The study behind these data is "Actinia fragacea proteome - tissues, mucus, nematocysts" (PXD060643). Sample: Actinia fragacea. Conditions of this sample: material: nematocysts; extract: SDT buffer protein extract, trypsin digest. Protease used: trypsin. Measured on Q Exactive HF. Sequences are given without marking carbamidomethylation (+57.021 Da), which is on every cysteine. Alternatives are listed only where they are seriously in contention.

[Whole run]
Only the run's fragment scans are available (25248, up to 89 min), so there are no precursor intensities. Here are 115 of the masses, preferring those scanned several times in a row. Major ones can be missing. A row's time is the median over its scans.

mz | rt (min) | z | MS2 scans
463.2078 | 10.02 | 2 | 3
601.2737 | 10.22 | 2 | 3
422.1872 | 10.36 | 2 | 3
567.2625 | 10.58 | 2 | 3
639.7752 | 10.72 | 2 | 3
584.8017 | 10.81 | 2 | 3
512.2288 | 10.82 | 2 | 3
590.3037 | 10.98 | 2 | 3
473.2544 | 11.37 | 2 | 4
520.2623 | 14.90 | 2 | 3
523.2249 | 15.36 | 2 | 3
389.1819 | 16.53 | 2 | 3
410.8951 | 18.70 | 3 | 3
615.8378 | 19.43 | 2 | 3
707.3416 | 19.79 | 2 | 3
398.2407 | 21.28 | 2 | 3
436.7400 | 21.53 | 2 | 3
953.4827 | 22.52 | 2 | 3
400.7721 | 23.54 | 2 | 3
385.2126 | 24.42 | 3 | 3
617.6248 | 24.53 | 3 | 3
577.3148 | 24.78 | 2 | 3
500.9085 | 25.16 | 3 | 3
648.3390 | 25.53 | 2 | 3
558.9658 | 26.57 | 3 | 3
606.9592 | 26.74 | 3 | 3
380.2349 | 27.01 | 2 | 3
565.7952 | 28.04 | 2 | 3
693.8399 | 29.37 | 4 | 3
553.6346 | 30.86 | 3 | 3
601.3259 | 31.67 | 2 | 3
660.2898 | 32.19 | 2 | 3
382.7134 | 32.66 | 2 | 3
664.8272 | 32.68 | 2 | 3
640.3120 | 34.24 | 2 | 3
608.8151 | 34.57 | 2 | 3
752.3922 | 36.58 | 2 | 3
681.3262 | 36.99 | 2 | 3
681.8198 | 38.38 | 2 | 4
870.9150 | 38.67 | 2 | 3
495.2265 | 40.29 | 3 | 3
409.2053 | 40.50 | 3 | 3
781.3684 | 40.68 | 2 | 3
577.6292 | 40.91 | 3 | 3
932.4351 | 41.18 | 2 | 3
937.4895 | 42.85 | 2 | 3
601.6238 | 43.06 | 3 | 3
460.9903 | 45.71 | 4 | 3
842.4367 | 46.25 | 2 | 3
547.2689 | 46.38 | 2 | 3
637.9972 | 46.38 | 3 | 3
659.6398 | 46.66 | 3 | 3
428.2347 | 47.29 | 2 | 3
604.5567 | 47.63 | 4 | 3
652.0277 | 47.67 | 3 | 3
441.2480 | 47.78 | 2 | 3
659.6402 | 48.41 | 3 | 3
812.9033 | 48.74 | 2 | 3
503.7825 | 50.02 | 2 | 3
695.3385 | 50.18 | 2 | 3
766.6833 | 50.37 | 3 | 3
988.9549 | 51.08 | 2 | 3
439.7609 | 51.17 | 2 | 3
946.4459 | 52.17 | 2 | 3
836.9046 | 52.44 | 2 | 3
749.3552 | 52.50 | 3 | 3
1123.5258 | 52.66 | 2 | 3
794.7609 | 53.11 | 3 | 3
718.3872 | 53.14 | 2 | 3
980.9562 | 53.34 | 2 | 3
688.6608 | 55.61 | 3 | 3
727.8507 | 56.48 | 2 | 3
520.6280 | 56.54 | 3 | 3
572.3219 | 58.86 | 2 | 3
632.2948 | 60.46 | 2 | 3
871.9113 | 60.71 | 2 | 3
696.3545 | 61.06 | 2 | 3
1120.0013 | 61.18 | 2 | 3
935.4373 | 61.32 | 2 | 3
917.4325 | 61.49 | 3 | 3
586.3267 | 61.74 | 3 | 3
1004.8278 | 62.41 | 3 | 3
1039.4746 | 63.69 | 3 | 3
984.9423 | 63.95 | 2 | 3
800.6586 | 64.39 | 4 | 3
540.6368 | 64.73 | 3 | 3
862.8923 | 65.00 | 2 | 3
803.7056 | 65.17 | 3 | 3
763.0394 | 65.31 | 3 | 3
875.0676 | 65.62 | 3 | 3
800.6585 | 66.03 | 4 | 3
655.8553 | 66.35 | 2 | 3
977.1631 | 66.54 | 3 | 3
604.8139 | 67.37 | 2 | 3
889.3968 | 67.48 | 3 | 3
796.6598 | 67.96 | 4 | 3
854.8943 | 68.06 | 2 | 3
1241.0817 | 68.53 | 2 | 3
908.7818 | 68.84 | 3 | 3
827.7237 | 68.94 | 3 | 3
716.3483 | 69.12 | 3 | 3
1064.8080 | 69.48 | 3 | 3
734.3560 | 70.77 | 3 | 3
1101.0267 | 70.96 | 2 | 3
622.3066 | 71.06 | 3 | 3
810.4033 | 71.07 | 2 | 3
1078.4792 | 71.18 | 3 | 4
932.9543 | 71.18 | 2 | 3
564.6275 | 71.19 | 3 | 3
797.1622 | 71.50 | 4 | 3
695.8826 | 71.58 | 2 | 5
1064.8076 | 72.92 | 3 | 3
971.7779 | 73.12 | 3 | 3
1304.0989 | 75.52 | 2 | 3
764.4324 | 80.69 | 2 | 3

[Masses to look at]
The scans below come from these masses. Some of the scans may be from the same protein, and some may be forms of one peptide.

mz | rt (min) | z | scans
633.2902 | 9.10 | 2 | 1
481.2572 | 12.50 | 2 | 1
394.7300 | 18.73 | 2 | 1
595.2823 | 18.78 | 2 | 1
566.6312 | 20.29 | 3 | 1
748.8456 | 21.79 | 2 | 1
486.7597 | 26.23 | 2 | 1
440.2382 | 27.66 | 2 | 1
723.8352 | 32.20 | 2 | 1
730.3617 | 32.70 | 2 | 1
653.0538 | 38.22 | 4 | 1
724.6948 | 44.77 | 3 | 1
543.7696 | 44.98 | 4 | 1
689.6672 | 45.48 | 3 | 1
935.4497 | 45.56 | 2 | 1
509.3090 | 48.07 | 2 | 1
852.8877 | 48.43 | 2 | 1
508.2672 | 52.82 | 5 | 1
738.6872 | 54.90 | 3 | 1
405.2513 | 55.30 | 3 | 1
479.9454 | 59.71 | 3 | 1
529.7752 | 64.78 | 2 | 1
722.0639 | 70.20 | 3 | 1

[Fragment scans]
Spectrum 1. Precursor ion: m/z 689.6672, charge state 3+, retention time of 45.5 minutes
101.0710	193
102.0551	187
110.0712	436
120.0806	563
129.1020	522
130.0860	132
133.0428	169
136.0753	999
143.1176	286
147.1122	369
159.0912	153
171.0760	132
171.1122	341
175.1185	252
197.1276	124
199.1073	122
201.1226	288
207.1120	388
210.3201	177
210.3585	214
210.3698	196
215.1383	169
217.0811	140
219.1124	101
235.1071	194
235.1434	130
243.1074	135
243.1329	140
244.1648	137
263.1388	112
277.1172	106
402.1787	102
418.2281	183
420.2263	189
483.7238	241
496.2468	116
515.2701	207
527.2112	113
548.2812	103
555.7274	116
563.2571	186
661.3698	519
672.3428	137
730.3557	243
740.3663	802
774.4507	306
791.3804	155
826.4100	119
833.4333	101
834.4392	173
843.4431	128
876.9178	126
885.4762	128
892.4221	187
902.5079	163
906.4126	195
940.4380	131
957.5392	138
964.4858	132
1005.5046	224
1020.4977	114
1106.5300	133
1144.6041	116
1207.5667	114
Peak assignments:
101.0710  imm(Q)
102.0551  imm(E)
120.0806  imm(F)
136.0753  imm(Y)
175.1185  y1
418.2281  b7^2
496.2468  y4
826.4100  y7
940.4380  y8
964.4858  b8
Call: KFIEVMSEYNTTQTGYR 0.90

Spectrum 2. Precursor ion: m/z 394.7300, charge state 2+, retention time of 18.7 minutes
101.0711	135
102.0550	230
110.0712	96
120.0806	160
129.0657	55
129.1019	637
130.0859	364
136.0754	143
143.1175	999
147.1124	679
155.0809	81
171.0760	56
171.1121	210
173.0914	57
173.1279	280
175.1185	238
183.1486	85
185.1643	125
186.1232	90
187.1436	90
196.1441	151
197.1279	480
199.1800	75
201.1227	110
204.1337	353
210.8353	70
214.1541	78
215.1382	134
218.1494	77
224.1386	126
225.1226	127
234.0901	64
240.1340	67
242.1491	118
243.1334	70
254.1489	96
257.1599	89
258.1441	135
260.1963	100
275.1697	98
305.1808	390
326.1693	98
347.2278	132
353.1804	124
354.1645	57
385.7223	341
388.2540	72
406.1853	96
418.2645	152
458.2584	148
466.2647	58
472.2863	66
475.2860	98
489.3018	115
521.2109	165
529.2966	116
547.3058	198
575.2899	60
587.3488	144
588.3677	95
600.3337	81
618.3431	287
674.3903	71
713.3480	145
Peak assignments:
101.0711  a1
102.0550  imm(E)
129.1019  y1-18
130.0859  y1-17
147.1124  y1
186.1232  y2-18
201.1227  y4-17^2
204.1337  y2
214.1541  a2
224.1386  b2-18
225.1226  b2-17
242.1491  b2
305.1808  y3
353.1804  b3-18
354.1645  b3-17
385.7223  prec-18^2
418.2645  y4
466.2647  b4-18
529.2966  y5-18
547.3058  y5
Call: QLEITGK 0.90

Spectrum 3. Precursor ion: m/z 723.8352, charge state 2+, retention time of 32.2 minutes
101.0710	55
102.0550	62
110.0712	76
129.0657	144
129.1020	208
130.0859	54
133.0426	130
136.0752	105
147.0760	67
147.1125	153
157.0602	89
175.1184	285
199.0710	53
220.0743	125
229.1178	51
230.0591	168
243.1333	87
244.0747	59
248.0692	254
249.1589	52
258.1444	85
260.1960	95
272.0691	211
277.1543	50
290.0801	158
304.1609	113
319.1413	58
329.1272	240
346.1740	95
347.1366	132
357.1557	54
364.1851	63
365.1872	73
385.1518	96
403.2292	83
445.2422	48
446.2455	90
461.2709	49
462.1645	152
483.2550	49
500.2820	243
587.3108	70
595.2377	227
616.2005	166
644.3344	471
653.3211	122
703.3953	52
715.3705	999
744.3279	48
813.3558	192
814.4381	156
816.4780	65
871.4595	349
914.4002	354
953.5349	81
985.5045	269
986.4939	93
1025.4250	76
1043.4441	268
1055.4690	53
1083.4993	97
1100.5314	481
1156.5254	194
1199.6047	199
Peak assignments:
101.0710  int AG-28
129.0657  int AG
133.0426  a1
175.1184  y1
220.0743  a2
229.1178  int LD
230.0591  b2-18
248.0692  b2
319.1413  a3
329.1272  b3-18
347.1366  b3
403.2292  y3
462.1645  b4
483.2550  y4-17
500.2820  y4
587.3108  y5
616.2005  b6-17
644.3344  y6
715.3705  y7
814.4381  y8
871.4595  y9
985.5045  y10
1083.4993  y11-17
1100.5314  y11
1199.6047  y12
Call: CSVDNGVAGSPLDR 0.99

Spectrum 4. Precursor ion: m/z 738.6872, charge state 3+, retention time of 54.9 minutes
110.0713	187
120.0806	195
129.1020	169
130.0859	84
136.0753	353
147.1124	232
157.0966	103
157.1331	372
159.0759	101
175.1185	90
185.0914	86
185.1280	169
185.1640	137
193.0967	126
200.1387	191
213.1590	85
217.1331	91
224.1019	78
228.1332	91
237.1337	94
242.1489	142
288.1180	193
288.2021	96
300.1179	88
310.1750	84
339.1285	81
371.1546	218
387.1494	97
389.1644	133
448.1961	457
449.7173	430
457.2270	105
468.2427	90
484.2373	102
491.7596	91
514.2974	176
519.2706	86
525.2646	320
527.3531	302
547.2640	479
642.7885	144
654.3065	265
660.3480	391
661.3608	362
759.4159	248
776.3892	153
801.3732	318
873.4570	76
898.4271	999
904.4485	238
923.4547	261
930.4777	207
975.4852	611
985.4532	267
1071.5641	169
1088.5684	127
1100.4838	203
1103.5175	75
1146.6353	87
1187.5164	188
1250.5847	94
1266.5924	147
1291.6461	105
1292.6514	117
Peak assignments:
110.0713  imm(H)
120.0806  imm(F)
129.1020  y1-18
130.0859  y1-17
136.0753  imm(Y)
147.1124  y1
157.0966  int PS-28
159.0759  int GT
185.0914  int PS
185.1640  int VI-28
213.1590  int VI
237.1337  int HV
300.1179  int PSD
310.1750  y2
387.1494  int PSDS
448.1961  b3
449.7173  y8^2
457.2270  b8-17^2
468.2427  y4
519.2706  a4
525.2646  y5
547.2640  b4
642.7885  y12^2
654.3065  y6
660.3480  b5
759.4159  b6
801.3732  y7
873.4570  b7
898.4271  y8
930.4777  b8
985.4532  y9
1100.4838  y10
1187.5164  y11
Call: YFHVIVNGPSDSPFEGGTYK 0.99

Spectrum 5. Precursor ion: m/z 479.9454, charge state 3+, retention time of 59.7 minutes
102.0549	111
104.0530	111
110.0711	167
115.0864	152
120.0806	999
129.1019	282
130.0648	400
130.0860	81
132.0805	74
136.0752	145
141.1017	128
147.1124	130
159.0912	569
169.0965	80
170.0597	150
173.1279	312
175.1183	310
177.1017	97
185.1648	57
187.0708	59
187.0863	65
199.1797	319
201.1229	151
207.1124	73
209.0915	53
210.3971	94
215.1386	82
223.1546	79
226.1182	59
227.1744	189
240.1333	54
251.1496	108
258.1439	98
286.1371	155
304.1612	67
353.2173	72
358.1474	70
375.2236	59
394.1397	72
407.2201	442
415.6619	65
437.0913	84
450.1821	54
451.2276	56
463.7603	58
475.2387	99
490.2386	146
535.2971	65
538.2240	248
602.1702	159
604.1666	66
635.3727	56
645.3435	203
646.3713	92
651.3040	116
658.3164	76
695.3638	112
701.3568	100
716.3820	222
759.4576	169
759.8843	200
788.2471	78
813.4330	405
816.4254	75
Peak assignments:
110.0711  imm(H)
136.0752  imm(Y)
175.1183  y1
226.1182  int PAG
258.1439  a3
286.1371  b3
407.2201  y7^2
463.7603  y8^2
475.2387  y3
645.3435  y5
716.3820  y6
813.4330  y7
Call: GDLIILPAGIYHR 0.99

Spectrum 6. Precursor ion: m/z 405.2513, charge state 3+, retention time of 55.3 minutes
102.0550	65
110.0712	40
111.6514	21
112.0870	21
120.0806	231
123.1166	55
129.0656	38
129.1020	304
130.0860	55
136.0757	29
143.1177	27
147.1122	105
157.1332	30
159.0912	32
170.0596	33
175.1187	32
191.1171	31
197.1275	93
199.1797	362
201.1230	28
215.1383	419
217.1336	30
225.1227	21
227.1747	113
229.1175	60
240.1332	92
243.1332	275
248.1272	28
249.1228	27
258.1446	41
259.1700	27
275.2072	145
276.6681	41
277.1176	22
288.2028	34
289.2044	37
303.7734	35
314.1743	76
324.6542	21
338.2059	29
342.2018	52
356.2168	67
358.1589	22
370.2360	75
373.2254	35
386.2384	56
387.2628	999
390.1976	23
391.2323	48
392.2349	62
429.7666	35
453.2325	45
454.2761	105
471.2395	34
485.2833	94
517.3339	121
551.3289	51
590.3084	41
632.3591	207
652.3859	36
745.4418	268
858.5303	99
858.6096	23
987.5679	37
Peak assignments:
102.0550  imm(E)
129.1020  y1-18
130.0860  y1-17
147.1122  y1
199.1797  a2
227.1747  b2
259.1700  y4^2
275.2072  y2
338.2059  b3-18
342.2018  int ILD
356.2168  b3
358.1589  int DLE
373.2254  y6^2
386.2384  y3-18
429.7666  y7^2
485.2833  y8-18^2
517.3339  y4
632.3591  y5
745.4418  y6
858.5303  y7
987.5679  y8
Call: LLEILDLEKK 0.99

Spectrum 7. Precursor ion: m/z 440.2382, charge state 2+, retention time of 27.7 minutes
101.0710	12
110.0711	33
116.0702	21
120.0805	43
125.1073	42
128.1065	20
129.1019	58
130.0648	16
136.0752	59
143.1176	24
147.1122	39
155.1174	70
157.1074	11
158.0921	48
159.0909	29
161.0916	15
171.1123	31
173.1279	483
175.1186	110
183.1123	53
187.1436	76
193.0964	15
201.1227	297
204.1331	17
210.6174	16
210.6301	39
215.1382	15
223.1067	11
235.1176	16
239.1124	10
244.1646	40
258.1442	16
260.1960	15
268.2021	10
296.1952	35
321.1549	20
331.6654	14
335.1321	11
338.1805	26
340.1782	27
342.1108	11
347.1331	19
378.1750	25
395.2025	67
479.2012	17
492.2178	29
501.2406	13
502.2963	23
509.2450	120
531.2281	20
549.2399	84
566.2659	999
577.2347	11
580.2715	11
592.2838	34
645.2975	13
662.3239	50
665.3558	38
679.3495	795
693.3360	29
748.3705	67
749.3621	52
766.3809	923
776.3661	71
Peak assignments:
136.0752  imm(Y)
143.1176  int LG-28
157.1074  y1-18
158.0921  y1-17
171.1123  int LG
173.1279  a2
175.1186  y1
183.1123  b2-18
201.1227  b2
258.1442  int SLG
296.1952  b3-18
321.1549  y2-17
331.6654  y6-17^2
335.1321  int NGY
338.1805  y2
340.1782  y6^2
378.1750  y3-17
395.2025  y3
492.2178  y4-17
509.2450  y4
549.2399  y5-17
566.2659  y5
662.3239  y6-17
679.3495  y6
748.3705  y7-18
749.3621  y7-17
766.3809  y7
Call: LSLGNGYR 0.99

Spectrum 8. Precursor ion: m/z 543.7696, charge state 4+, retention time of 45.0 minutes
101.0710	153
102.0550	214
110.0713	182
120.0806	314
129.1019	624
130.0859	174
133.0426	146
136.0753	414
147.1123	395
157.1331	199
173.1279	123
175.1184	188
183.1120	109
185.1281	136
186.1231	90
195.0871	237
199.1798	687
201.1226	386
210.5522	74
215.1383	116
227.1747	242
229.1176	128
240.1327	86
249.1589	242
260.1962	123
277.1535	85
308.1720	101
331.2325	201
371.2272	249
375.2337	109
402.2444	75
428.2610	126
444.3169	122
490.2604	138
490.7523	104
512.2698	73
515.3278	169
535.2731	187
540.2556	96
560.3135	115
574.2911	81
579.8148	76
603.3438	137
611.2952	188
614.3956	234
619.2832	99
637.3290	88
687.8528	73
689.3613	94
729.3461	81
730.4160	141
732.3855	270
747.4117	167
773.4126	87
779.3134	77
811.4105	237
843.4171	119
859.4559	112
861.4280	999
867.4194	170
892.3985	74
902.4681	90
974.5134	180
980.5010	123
Peak assignments:
101.0710  imm(Q)
102.0550  imm(E)
110.0713  imm(H)
120.0806  imm(F)
129.1019  y1-18
130.0859  y1-17
133.0426  imm(C(cam))
147.1123  y1
240.1327  b2-18
260.1962  y2
331.2325  y3
371.2272  b3
444.3169  y4
Call: KEIPSEFLHEDDQCIAIK 0.90

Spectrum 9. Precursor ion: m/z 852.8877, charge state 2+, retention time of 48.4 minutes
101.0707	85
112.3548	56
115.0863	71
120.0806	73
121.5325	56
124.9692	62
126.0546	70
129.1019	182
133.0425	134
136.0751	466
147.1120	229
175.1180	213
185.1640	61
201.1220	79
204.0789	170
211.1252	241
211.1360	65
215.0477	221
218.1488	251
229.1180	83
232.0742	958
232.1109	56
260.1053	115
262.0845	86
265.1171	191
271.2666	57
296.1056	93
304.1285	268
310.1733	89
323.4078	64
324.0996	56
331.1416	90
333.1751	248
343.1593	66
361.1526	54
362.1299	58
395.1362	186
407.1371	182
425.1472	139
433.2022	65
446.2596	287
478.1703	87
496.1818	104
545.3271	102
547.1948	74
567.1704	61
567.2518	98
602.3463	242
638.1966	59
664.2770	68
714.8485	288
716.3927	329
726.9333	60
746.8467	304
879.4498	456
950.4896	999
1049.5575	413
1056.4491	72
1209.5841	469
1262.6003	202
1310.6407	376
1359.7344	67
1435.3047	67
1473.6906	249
Peak assignments:
129.1019  y1-18
133.0425  imm(C(cam))
136.0751  imm(Y)
147.1120  y1
201.1220  y2-17
204.0789  a2
218.1488  y2
229.1180  int LD
232.0742  b2
232.1109  int CV-28
260.1053  int CV
262.0845  int TC
265.1171  int YT
296.1056  int CY-28
324.0996  int CY
331.1416  int CVA
333.1751  y3
361.1526  int TCV
395.1362  b3
407.1371  int CYT-18
425.1472  int CYT
446.2596  y4
478.1703  b4-18
496.1818  b4
545.3271  y5
602.3463  y6
638.1966  b5-18
716.3927  y7
879.4498  y8
950.4896  y9
1049.5575  y10
1209.5841  y11
1310.6407  y12
1473.6906  y13
Call: ACYTCVAYNGVLDAK 0.99

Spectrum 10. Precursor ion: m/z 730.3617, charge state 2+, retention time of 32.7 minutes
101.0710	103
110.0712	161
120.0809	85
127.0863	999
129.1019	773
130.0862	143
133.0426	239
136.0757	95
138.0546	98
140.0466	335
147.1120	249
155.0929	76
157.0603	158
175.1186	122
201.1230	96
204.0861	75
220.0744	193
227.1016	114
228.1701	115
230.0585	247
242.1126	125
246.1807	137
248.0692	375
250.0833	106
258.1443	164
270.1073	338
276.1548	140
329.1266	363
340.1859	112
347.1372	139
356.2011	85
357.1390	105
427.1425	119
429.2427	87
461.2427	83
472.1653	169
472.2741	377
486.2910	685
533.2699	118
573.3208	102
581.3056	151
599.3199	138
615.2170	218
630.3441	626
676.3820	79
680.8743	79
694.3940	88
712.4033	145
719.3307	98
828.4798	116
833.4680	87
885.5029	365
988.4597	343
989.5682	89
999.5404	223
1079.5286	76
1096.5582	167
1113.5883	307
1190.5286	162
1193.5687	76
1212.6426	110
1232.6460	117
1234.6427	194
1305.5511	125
Peak assignments:
129.1019  y1-18
130.0862  y1-17
133.0426  a1
147.1120  y1
220.0744  a2
230.0585  b2-18
242.1126  int GSP
248.0692  b2
258.1443  y2-18
276.1548  y2
329.1266  b3-18
340.1859  int PLE
347.1372  b3
356.2011  y7-18^2
486.2910  y4
573.3208  y5
615.2170  b6-17
630.3441  y6
828.4798  y8
885.5029  y9
999.5404  y10
1096.5582  y11-17
1113.5883  y11
Call: CSVNNGVVGSPLEK 0.99

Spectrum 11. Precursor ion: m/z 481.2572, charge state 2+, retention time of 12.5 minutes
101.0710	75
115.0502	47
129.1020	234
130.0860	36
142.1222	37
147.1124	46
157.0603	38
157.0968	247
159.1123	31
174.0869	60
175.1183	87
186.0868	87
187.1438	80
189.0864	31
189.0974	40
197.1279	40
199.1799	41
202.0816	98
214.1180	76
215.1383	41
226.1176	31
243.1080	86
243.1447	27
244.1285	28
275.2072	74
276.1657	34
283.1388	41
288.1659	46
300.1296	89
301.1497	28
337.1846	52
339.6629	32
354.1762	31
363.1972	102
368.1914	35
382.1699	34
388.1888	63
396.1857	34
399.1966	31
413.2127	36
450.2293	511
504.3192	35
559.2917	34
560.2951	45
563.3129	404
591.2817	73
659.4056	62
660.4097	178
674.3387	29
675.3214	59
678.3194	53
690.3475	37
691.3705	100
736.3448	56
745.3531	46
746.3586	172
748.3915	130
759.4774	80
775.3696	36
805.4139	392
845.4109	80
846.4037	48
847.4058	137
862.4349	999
Peak assignments:
101.0710  imm(Q)
115.0502  int GG
129.1020  a2
157.0968  b2
175.1183  y1
186.0868  int GQ
189.0864  int ST
214.1180  b3
243.1080  int GGQ
276.1657  y2
300.1296  int GGGQ
337.1846  y6-18^2
363.1972  y3
382.1699  b5-17
399.1966  b5
450.2293  y4
563.3129  y5
674.3387  y6-17
691.3705  y6
748.3915  y7
805.4139  y8
845.4109  y9-17
862.4349  y9
Call: VGGGQLSSTR 0.99

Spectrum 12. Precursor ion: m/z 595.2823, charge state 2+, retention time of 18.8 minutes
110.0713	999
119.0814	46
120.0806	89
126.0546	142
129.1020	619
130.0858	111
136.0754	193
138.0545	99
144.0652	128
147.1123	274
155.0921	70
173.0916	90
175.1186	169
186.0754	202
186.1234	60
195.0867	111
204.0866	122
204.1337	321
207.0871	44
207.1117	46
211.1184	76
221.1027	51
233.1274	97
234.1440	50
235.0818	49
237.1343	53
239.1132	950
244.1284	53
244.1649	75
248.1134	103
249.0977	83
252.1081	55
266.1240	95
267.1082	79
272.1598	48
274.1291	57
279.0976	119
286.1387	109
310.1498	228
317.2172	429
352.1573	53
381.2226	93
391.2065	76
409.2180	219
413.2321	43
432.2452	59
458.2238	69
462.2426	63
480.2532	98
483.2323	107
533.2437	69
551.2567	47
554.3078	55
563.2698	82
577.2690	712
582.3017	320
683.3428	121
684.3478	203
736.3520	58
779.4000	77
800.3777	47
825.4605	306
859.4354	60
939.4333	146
Peak assignments: -
Call: no reliable match

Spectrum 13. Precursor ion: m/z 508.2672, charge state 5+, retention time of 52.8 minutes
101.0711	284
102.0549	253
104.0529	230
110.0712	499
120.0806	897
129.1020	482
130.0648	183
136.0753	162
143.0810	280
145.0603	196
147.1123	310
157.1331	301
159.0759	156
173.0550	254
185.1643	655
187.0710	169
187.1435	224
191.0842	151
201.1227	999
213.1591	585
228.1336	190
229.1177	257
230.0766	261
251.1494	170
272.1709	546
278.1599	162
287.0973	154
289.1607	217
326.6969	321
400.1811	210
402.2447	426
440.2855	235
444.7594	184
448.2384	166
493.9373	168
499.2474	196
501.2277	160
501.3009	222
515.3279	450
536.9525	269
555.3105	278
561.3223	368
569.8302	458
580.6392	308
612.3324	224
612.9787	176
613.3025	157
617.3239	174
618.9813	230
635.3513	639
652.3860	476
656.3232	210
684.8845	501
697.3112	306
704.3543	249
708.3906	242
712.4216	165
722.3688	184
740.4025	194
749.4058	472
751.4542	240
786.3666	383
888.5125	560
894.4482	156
Peak assignments:
101.0711  imm(Q)
102.0549  imm(E)
104.0529  imm(M)
110.0712  imm(H)
145.0603  int DG-28
159.0759  int AD-28
173.0550  int DG
185.1643  a2
187.0710  int AD
201.1227  int EV-28
213.1591  b2
228.1336  int IN
229.1177  int EV
230.0766  int ND
251.1494  int HI
287.0973  int NDG
289.1607  y3
326.6969  y6^2
400.1811  int INDG
402.2447  y4
440.2855  b4
444.7594  y8^2
501.3009  y9^2
515.3279  y5
555.3105  b5
561.3223  y10-17^2
569.8302  y10^2
580.6392  y16^3
612.3324  b6
618.9813  y17^3
635.3513  y11^2
652.3860  y6
684.8845  y12^2
740.4025  y13-18^2
749.4058  y13^2
751.4542  y7
888.5125  y8
Call: IVINDGADGGQEVMHIHVHLLGGR 0.99

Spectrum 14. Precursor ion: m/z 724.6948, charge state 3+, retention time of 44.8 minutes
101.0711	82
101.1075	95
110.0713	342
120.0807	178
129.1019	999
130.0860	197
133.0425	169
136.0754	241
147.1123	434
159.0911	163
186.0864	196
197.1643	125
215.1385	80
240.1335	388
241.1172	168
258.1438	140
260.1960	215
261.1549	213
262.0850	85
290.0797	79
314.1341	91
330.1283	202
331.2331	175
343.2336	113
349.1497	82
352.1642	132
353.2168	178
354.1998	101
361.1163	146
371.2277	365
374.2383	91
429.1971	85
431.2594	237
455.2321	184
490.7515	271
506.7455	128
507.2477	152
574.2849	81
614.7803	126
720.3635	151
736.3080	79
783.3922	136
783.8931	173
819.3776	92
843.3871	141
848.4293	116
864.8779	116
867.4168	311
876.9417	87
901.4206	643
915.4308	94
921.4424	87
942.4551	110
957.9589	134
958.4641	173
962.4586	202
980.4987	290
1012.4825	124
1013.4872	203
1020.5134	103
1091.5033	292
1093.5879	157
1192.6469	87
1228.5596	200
Same neutral mass as scan 8, in a different charge state and at about the same time. The peaks in common include that scan's b3, y1, y2 and y3.
Peak assignments:
101.0711  imm(Q)
101.1075  a1
110.0713  imm(H)
120.0807  imm(F)
129.1019  y1-18
130.0860  y1-17
133.0425  imm(C(cam))
147.1123  y1
240.1335  b2-18
241.1172  b2-17
258.1438  b2
260.1960  y2
314.1341  int PSE
331.2331  y3
343.2336  a3
353.2168  b3-18
354.1998  b3-17
371.2277  b3
574.2849  int PSEFL
614.7803  y10^2
864.8779  b14^2
901.4206  y15^2
957.9589  y16^2
958.4641  y16^2+i
962.4586  y8
1013.4872  b17^2
1091.5033  y9
1228.5596  y10
Call: KEIPSEFLHEDDQCIAIK 0.99

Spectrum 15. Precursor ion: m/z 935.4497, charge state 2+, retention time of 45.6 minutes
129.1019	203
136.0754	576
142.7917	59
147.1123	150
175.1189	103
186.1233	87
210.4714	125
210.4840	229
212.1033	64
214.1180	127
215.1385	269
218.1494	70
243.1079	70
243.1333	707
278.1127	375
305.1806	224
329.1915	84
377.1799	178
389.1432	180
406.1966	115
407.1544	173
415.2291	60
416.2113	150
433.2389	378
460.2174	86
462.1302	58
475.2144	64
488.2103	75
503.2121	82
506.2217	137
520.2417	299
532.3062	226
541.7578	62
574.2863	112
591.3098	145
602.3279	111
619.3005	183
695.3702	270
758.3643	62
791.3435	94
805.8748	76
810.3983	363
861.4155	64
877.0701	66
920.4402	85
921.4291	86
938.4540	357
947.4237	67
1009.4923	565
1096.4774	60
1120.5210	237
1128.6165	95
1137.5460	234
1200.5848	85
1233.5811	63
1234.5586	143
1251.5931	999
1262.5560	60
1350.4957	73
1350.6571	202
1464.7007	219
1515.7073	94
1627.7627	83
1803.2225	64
Peak assignments:
129.1019  y1-18
136.0754  imm(Y)
147.1123  y1
186.1233  int NV-28
214.1180  int NV
215.1385  a2
218.1494  y2
243.1079  int NQ
243.1333  b2
278.1127  int YN
305.1806  y3
377.1799  int YNV
389.1432  int EYN-18
406.1966  b3
407.1544  int EYN
415.2291  y4-18
416.2113  y4-17
433.2389  y4
503.2121  b4-17
506.2217  int EYNV
520.2417  b4
532.3062  y5
591.3098  a5
619.3005  b5
695.3702  y6
805.8748  y14-17^2
810.3983  y7
861.4155  b7
920.4402  y8-18
921.4291  y8-17
938.4540  y8
1009.4923  y9
1120.5210  y10-17
1137.5460  y10
1233.5811  y11-18
1234.5586  y11-17
1251.5931  y11
1350.6571  y12
1464.7007  y13
1627.7627  y14
Call: IEYNVNQAQDYVQSAK 0.99

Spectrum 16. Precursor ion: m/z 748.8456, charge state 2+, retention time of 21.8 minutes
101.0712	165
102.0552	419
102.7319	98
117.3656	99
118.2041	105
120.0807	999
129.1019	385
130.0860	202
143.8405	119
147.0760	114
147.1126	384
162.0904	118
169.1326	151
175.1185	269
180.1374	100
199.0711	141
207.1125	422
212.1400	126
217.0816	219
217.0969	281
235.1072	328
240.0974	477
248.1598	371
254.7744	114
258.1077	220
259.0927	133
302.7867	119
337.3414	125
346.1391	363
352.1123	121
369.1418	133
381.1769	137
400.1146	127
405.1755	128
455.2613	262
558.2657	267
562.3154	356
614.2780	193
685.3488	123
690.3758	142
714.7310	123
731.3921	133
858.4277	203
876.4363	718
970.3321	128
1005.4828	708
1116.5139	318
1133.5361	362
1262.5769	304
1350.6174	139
Peak assignments:
101.0712  imm(Q)
102.0552  imm(E)
120.0807  imm(F)
129.1019  y1-18
130.0860  y1-17
147.1126  y1
199.0711  int SE-18
207.1125  a2
217.0816  int SE
217.0969  b2-18
235.1072  b2
240.0974  int EQ-18
248.1598  y2
258.1077  int EQ
259.0927  int EE
346.1391  b3-18
558.2657  y10-18^2
562.3154  y5
690.3758  y6
858.4277  y8-18
876.4363  y8
1005.4828  y9
1116.5139  y10-17
1133.5361  y10
1262.5769  y11
Call: FSEQEEGQSNLTK 0.99

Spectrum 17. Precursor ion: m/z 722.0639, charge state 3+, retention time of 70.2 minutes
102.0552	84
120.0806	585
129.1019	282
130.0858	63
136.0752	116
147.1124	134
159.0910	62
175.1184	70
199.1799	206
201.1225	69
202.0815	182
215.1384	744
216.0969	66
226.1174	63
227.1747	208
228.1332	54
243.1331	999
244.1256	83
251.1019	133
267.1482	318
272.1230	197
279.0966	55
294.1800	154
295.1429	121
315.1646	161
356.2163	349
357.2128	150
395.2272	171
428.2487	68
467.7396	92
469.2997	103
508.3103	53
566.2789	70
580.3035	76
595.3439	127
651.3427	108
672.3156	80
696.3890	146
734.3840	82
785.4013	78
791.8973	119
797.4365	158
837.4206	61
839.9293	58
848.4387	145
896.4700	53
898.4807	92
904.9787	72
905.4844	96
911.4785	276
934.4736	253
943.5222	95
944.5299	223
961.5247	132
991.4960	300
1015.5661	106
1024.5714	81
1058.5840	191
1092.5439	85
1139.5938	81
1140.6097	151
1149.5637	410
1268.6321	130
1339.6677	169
Peak assignments:
102.0552  imm(E)
120.0806  imm(F)
129.1019  y1-18
130.0858  y1-17
147.1124  y1
199.1799  int LL-28
201.1225  int SL
215.1384  a2
216.0969  int NT
227.1747  int LL
228.1332  int LN
243.1331  b2
294.1800  y2
315.1646  int DKA
356.2163  b3
357.2128  int IDK
395.2272  y3
428.2487  int IDKA
469.2997  b4
508.3103  y4
595.3439  y5
696.3890  y6
734.3840  y13^2
791.8973  y14^2
797.4365  y7
839.9293  y15-17^2
848.4387  y15^2
896.4700  y16-17^2
904.9787  y16^2
905.4844  y16^2+i
911.4785  y8
961.5247  y17^2
1024.5714  y9
1139.5938  y10
1140.6097  b10
1268.6321  y11
1339.6677  y12
Call: LELLIDKAEDLNTTSLTFK 0.99

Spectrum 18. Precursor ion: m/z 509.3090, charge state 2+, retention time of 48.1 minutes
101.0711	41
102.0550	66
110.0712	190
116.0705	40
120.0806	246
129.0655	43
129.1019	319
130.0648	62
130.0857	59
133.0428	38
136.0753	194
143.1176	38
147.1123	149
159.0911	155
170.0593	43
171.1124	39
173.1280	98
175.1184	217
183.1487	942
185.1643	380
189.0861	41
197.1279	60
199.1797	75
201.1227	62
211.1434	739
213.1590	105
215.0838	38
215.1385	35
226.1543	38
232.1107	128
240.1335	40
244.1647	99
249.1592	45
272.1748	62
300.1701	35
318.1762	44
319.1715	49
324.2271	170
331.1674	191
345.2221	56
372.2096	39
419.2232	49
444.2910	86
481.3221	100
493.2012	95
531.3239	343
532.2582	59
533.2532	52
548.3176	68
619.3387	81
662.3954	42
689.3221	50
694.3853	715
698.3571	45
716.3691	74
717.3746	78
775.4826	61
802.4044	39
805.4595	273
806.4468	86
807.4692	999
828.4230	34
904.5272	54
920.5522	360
Peak assignments:
136.0753  imm(Y)
143.1176  int VA-28
171.1124  int VA
175.1184  y1
183.1487  a2
211.1434  b2
324.2271  b3
345.2221  y3
444.2910  y4
531.3239  y5
694.3853  y6
807.4692  y7
920.5522  y8
Call: PLLYSVVAR 0.99

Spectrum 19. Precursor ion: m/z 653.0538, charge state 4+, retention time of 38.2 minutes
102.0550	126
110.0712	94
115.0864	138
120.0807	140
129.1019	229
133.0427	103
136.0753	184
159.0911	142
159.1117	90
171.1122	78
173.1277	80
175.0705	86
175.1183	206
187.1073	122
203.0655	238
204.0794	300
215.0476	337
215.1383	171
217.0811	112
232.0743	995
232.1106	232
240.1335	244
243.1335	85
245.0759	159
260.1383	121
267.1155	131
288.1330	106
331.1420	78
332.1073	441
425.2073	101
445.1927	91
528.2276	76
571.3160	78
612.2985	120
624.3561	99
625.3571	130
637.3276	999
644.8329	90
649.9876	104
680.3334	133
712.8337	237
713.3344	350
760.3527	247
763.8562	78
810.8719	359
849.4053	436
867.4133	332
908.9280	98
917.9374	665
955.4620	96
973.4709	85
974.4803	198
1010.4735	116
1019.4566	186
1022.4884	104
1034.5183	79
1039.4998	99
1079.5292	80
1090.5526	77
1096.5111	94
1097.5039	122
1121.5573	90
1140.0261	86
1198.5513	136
Peak assignments:
102.0550  imm(E)
110.0712  imm(H)
133.0427  imm(C(cam))
136.0753  imm(Y)
159.1117  int VS-28
175.0705  int SD-28
175.1183  y1
187.1073  int VS
203.0655  int SD
204.0794  a2
215.1383  int LT
217.0811  int DE-28
232.0743  b2
243.1335  int EL
245.0759  int DE
331.1420  b3
332.1073  int SDE
425.2073  y7^2
445.1927  int SDEL
612.2985  y16^3
637.3276  y5
649.9876  y17^3
680.3334  y12^2
760.3527  y13^2
810.8719  y14^2
849.4053  y7
867.4133  y15^2
908.9280  y16-18^2
917.9374  y16^2
974.4803  y17^2
1034.5183  y9
1096.5111  y19^2
1121.5573  y10
1140.0261  y20^2
Call: ACVSDELTLTCHTSGKPDPTTYR 0.99

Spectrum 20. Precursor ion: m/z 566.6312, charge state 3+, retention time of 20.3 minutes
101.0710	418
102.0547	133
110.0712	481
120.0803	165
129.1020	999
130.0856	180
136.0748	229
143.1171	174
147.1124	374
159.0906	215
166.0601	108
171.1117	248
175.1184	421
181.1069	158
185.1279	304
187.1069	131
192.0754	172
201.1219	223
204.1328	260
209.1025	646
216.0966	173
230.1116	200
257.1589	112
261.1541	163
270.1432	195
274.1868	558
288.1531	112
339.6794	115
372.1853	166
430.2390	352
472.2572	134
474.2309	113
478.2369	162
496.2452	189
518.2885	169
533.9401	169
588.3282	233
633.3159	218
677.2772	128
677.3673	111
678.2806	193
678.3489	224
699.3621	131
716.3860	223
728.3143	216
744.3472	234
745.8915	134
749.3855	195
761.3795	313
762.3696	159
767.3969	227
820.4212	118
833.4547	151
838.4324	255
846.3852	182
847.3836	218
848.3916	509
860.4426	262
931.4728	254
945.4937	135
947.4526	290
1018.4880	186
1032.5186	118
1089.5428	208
Peak assignments:
101.0710  imm(Q)
102.0547  imm(E)
110.0712  imm(H)
129.1020  y1-18
130.0856  y1-17
147.1124  y1
181.1069  a2
209.1025  b2
230.1116  int SAA
261.1541  y2
270.1432  int SSI-18
288.1531  int SSI
339.6794  b7-18^2
372.1853  y3-18
478.2369  b5-18
496.2452  b5
518.2885  y4
633.3159  y5
678.3489  b7-18
744.3472  y6-17
749.3855  b8-18
761.3795  y6
767.3969  b8
820.4212  b9-18
838.4324  b9
860.4426  y7
931.4728  y8
1089.5428  y10
Call: AHSSILSAAVQDKENK 0.99

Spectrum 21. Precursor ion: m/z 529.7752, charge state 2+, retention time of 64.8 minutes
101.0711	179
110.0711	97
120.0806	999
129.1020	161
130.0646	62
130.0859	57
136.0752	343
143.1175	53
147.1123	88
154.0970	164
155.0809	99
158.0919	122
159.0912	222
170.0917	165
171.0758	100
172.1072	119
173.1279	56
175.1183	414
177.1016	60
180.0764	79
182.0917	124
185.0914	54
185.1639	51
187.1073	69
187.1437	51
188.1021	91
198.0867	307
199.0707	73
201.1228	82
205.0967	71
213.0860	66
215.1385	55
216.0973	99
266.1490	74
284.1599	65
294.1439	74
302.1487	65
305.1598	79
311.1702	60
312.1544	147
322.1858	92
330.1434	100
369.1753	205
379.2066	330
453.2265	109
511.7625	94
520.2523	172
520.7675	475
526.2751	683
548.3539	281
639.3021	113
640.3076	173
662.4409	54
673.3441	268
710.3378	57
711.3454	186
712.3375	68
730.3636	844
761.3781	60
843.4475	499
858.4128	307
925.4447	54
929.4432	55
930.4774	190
Peak assignments:
101.0711  a1
120.0806  imm(F)
158.0919  y1-17
173.1279  int SL-28
175.1183  y1
177.1016  int GF-28
188.1021  a2
198.0867  b2-18
199.0707  b2-17
201.1228  int SL
205.0967  int GF
216.0973  b2
305.1598  y2-17
311.1702  b3-18
312.1544  b3-17
322.1858  y2
369.1753  b4-17
379.2066  y3
520.7675  prec-18^2
526.2751  y4
673.3441  y5
730.3636  y6
843.4475  y7
930.4774  y8
Call: QSLGFFGFR 0.99

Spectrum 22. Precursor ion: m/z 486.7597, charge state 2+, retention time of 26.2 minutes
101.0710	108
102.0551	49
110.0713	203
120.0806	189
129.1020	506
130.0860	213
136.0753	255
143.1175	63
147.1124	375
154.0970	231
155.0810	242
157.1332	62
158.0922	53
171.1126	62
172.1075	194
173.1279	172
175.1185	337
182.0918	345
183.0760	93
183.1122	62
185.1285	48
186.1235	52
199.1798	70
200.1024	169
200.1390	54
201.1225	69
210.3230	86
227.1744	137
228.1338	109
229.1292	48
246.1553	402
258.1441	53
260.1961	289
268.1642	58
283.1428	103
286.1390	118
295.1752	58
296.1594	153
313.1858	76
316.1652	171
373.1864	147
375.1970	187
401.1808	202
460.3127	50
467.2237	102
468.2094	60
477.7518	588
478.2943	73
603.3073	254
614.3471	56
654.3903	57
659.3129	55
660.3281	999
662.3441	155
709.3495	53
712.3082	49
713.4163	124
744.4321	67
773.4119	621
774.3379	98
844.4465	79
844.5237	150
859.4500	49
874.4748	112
Peak assignments:
101.0710  a1
102.0551  imm(E)
143.1175  int LG-28
157.1332  int AL-28
158.0922  y1-17
171.1126  int LG
172.1075  a2
175.1185  y1
182.0918  b2-18
183.0760  b2-17
185.1285  int AL
200.1024  b2
229.1292  y2-17
246.1553  y2
286.1390  int LGD
295.1752  b3-18
296.1594  b3-17
313.1858  b3
375.1970  y3
467.2237  b5-18
468.2094  b5-17
477.7518  prec-18^2
603.3073  y5
660.3281  y6
709.3495  b7-18
773.4119  y7
844.4465  y8
Call: QALGDIEAR 0.99

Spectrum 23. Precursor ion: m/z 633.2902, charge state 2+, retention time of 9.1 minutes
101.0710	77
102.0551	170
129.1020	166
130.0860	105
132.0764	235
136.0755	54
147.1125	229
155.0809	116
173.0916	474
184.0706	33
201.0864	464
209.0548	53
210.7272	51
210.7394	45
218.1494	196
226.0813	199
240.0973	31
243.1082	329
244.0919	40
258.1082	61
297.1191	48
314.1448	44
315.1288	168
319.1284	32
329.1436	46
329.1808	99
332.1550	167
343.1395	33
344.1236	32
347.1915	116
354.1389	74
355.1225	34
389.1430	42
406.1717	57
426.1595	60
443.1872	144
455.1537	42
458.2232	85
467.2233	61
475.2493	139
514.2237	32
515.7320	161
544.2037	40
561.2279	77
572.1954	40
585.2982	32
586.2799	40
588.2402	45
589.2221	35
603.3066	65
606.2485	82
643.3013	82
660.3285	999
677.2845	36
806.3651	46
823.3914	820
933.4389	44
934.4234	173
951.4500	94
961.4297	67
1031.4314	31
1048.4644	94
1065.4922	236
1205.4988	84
Peak assignments:
101.0710  imm(Q)
102.0551  imm(E)
129.1020  y1-18
130.0860  y1-17
136.0755  imm(Y)
147.1125  y1
173.0916  a2
201.0864  b2
218.1494  y2
226.0813  int EN-18
240.0973  int QE-18
243.1082  int NQ
244.0919  int EN
258.1082  int QE
297.1191  b3-18
314.1448  int GQQ
315.1288  b3
329.1436  int QEA
329.1808  y3-18
347.1915  y3
406.1717  int NQY
426.1595  b4-17
443.1872  b4
458.2232  y4-17
467.2233  y8-18^2
475.2493  y4
585.2982  y5-18
586.2799  y5-17
588.2402  b5-18
589.2221  b5-17
603.3066  y5
606.2485  b5
643.3013  y6-17
660.3285  y6
806.3651  y7-17
823.3914  y7
933.4389  y8-18
934.4234  y8-17
951.4500  y8
1048.4644  y9-17
1065.4922  y9
Call: AENQYGQQEAK 0.99

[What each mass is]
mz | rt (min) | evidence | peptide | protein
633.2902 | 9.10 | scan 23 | AENQYGQQEAK | Hemicentin-1-like (A0A6P8J4T8)
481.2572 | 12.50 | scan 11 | VGGGQLSSTR | Hemicentin-1-like (A0A6P8J4T8)
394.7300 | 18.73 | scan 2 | QLEITGK | Syntaxin-like (A0A6P8HA79)
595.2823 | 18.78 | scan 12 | unlabelled | -
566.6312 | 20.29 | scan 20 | AHSSILSAAVQDKENK | Syntaxin-like (A0A6P8HA79)
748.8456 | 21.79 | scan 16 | FSEQEEGQSNLTK | Vesicle-associated membrane protein 7 (A0A6P8HZ94)
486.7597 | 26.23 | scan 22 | QALGDIEAR | Syntaxin-like (A0A6P8HA79)
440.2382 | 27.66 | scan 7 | LSLGNGYR | Histidine triad nucleotide-binding protein 1-like (A0A6P8IH83)
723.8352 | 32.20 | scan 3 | CSVDNGVAGSPLDR | a variant or close relative of Hemicentin-1-like (A0A6P8J4T8)
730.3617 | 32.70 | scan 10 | CSVNNGVVGSPLEK | Hemicentin-1-like (A0A6P8J4T8)
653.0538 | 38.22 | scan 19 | ACVSDELTLTCHTSGKPDPTTYR | Hemicentin-1-like (A0A6P8J4T8)
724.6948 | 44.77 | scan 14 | KEIPSEFLHEDDQCIAIK | Histidine triad nucleotide-binding protein 1-like (A0A6P8IH83)
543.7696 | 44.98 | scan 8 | KEIPSEFLHEDDQCIAIK | Histidine triad nucleotide-binding protein 1-like (A0A6P8IH83)
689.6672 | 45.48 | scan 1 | KFIEVMSEYNTTQTGYR | Syntaxin-like (A0A6P8HA79)
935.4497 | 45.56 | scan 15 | IEYNVNQAQDYVQSAK | Syntaxin-like (A0A6P8HA79)
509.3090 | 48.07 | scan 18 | PLLYSVVAR | Vesicle-associated membrane protein 7 (A0A6P8HZ94)
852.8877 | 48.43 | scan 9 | ACYTCVAYNGVLDAK | Hemicentin-1-like (A0A6P8J4T8)
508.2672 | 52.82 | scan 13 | IVINDGADGGQEVMHIHVHLLGGR | Histidine triad nucleotide-binding protein 1-like (A0A6P8IH83)
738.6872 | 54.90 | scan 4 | YFHVIVNGPSDSPFEGGTYK | Ubiquitin-conjugating enzyme E2 N (A0A6P8IHZ7)
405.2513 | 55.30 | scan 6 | LLEILDLEKK | Protein DEK-like (A0A6P8ITV5)
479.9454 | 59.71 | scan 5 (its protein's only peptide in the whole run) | GDLIILPAGIYHR | Acireductone dioxygenase (A0A6P8IW85) (rests on one peptide)
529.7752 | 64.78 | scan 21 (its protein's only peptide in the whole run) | QSLGFFGFR | Phosphatidylinositol 3,4,5-trisphosphate 3-phosphatase TPTE2-like (A0A6P8IC30) (rests on one peptide)
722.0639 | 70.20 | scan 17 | LELLIDKAEDLNTTSLTFK | Vesicle-associated membrane protein 7 (A0A6P8HZ94)

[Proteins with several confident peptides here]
- Scans 1, 2, 15, 20 and 22: 5 peptides of Syntaxin-like (LOC116289674, A0A6P8HA79, Actinia tenebrosa). These scans cover residues 62-77, 135-151, 161-167, 199-207 and 242-257 of its 297 residues.
- Scans 3, 9, 10, 11, 19 and 23: 6 peptides of Hemicentin-1-like (LOC116308725, A0A6P8J4T8, Actinia tenebrosa) or of its close relatives.
- Scans 7, 8, 13 and 14: 3 peptides of Histidine triad nucleotide-binding protein 1-like (LOC116301312, A0A6P8IH83, Actinia tenebrosa). These scans cover residues 14-31 and 77-108 of its 115 residues.
- Scans 16, 17 and 18: 3 peptides of Vesicle-associated membrane protein 7 (LOC116297589, A0A6P8HZ94, Actinia tenebrosa). These scans cover residues 2-10, 117-129 and 155-173 of its 223 residues.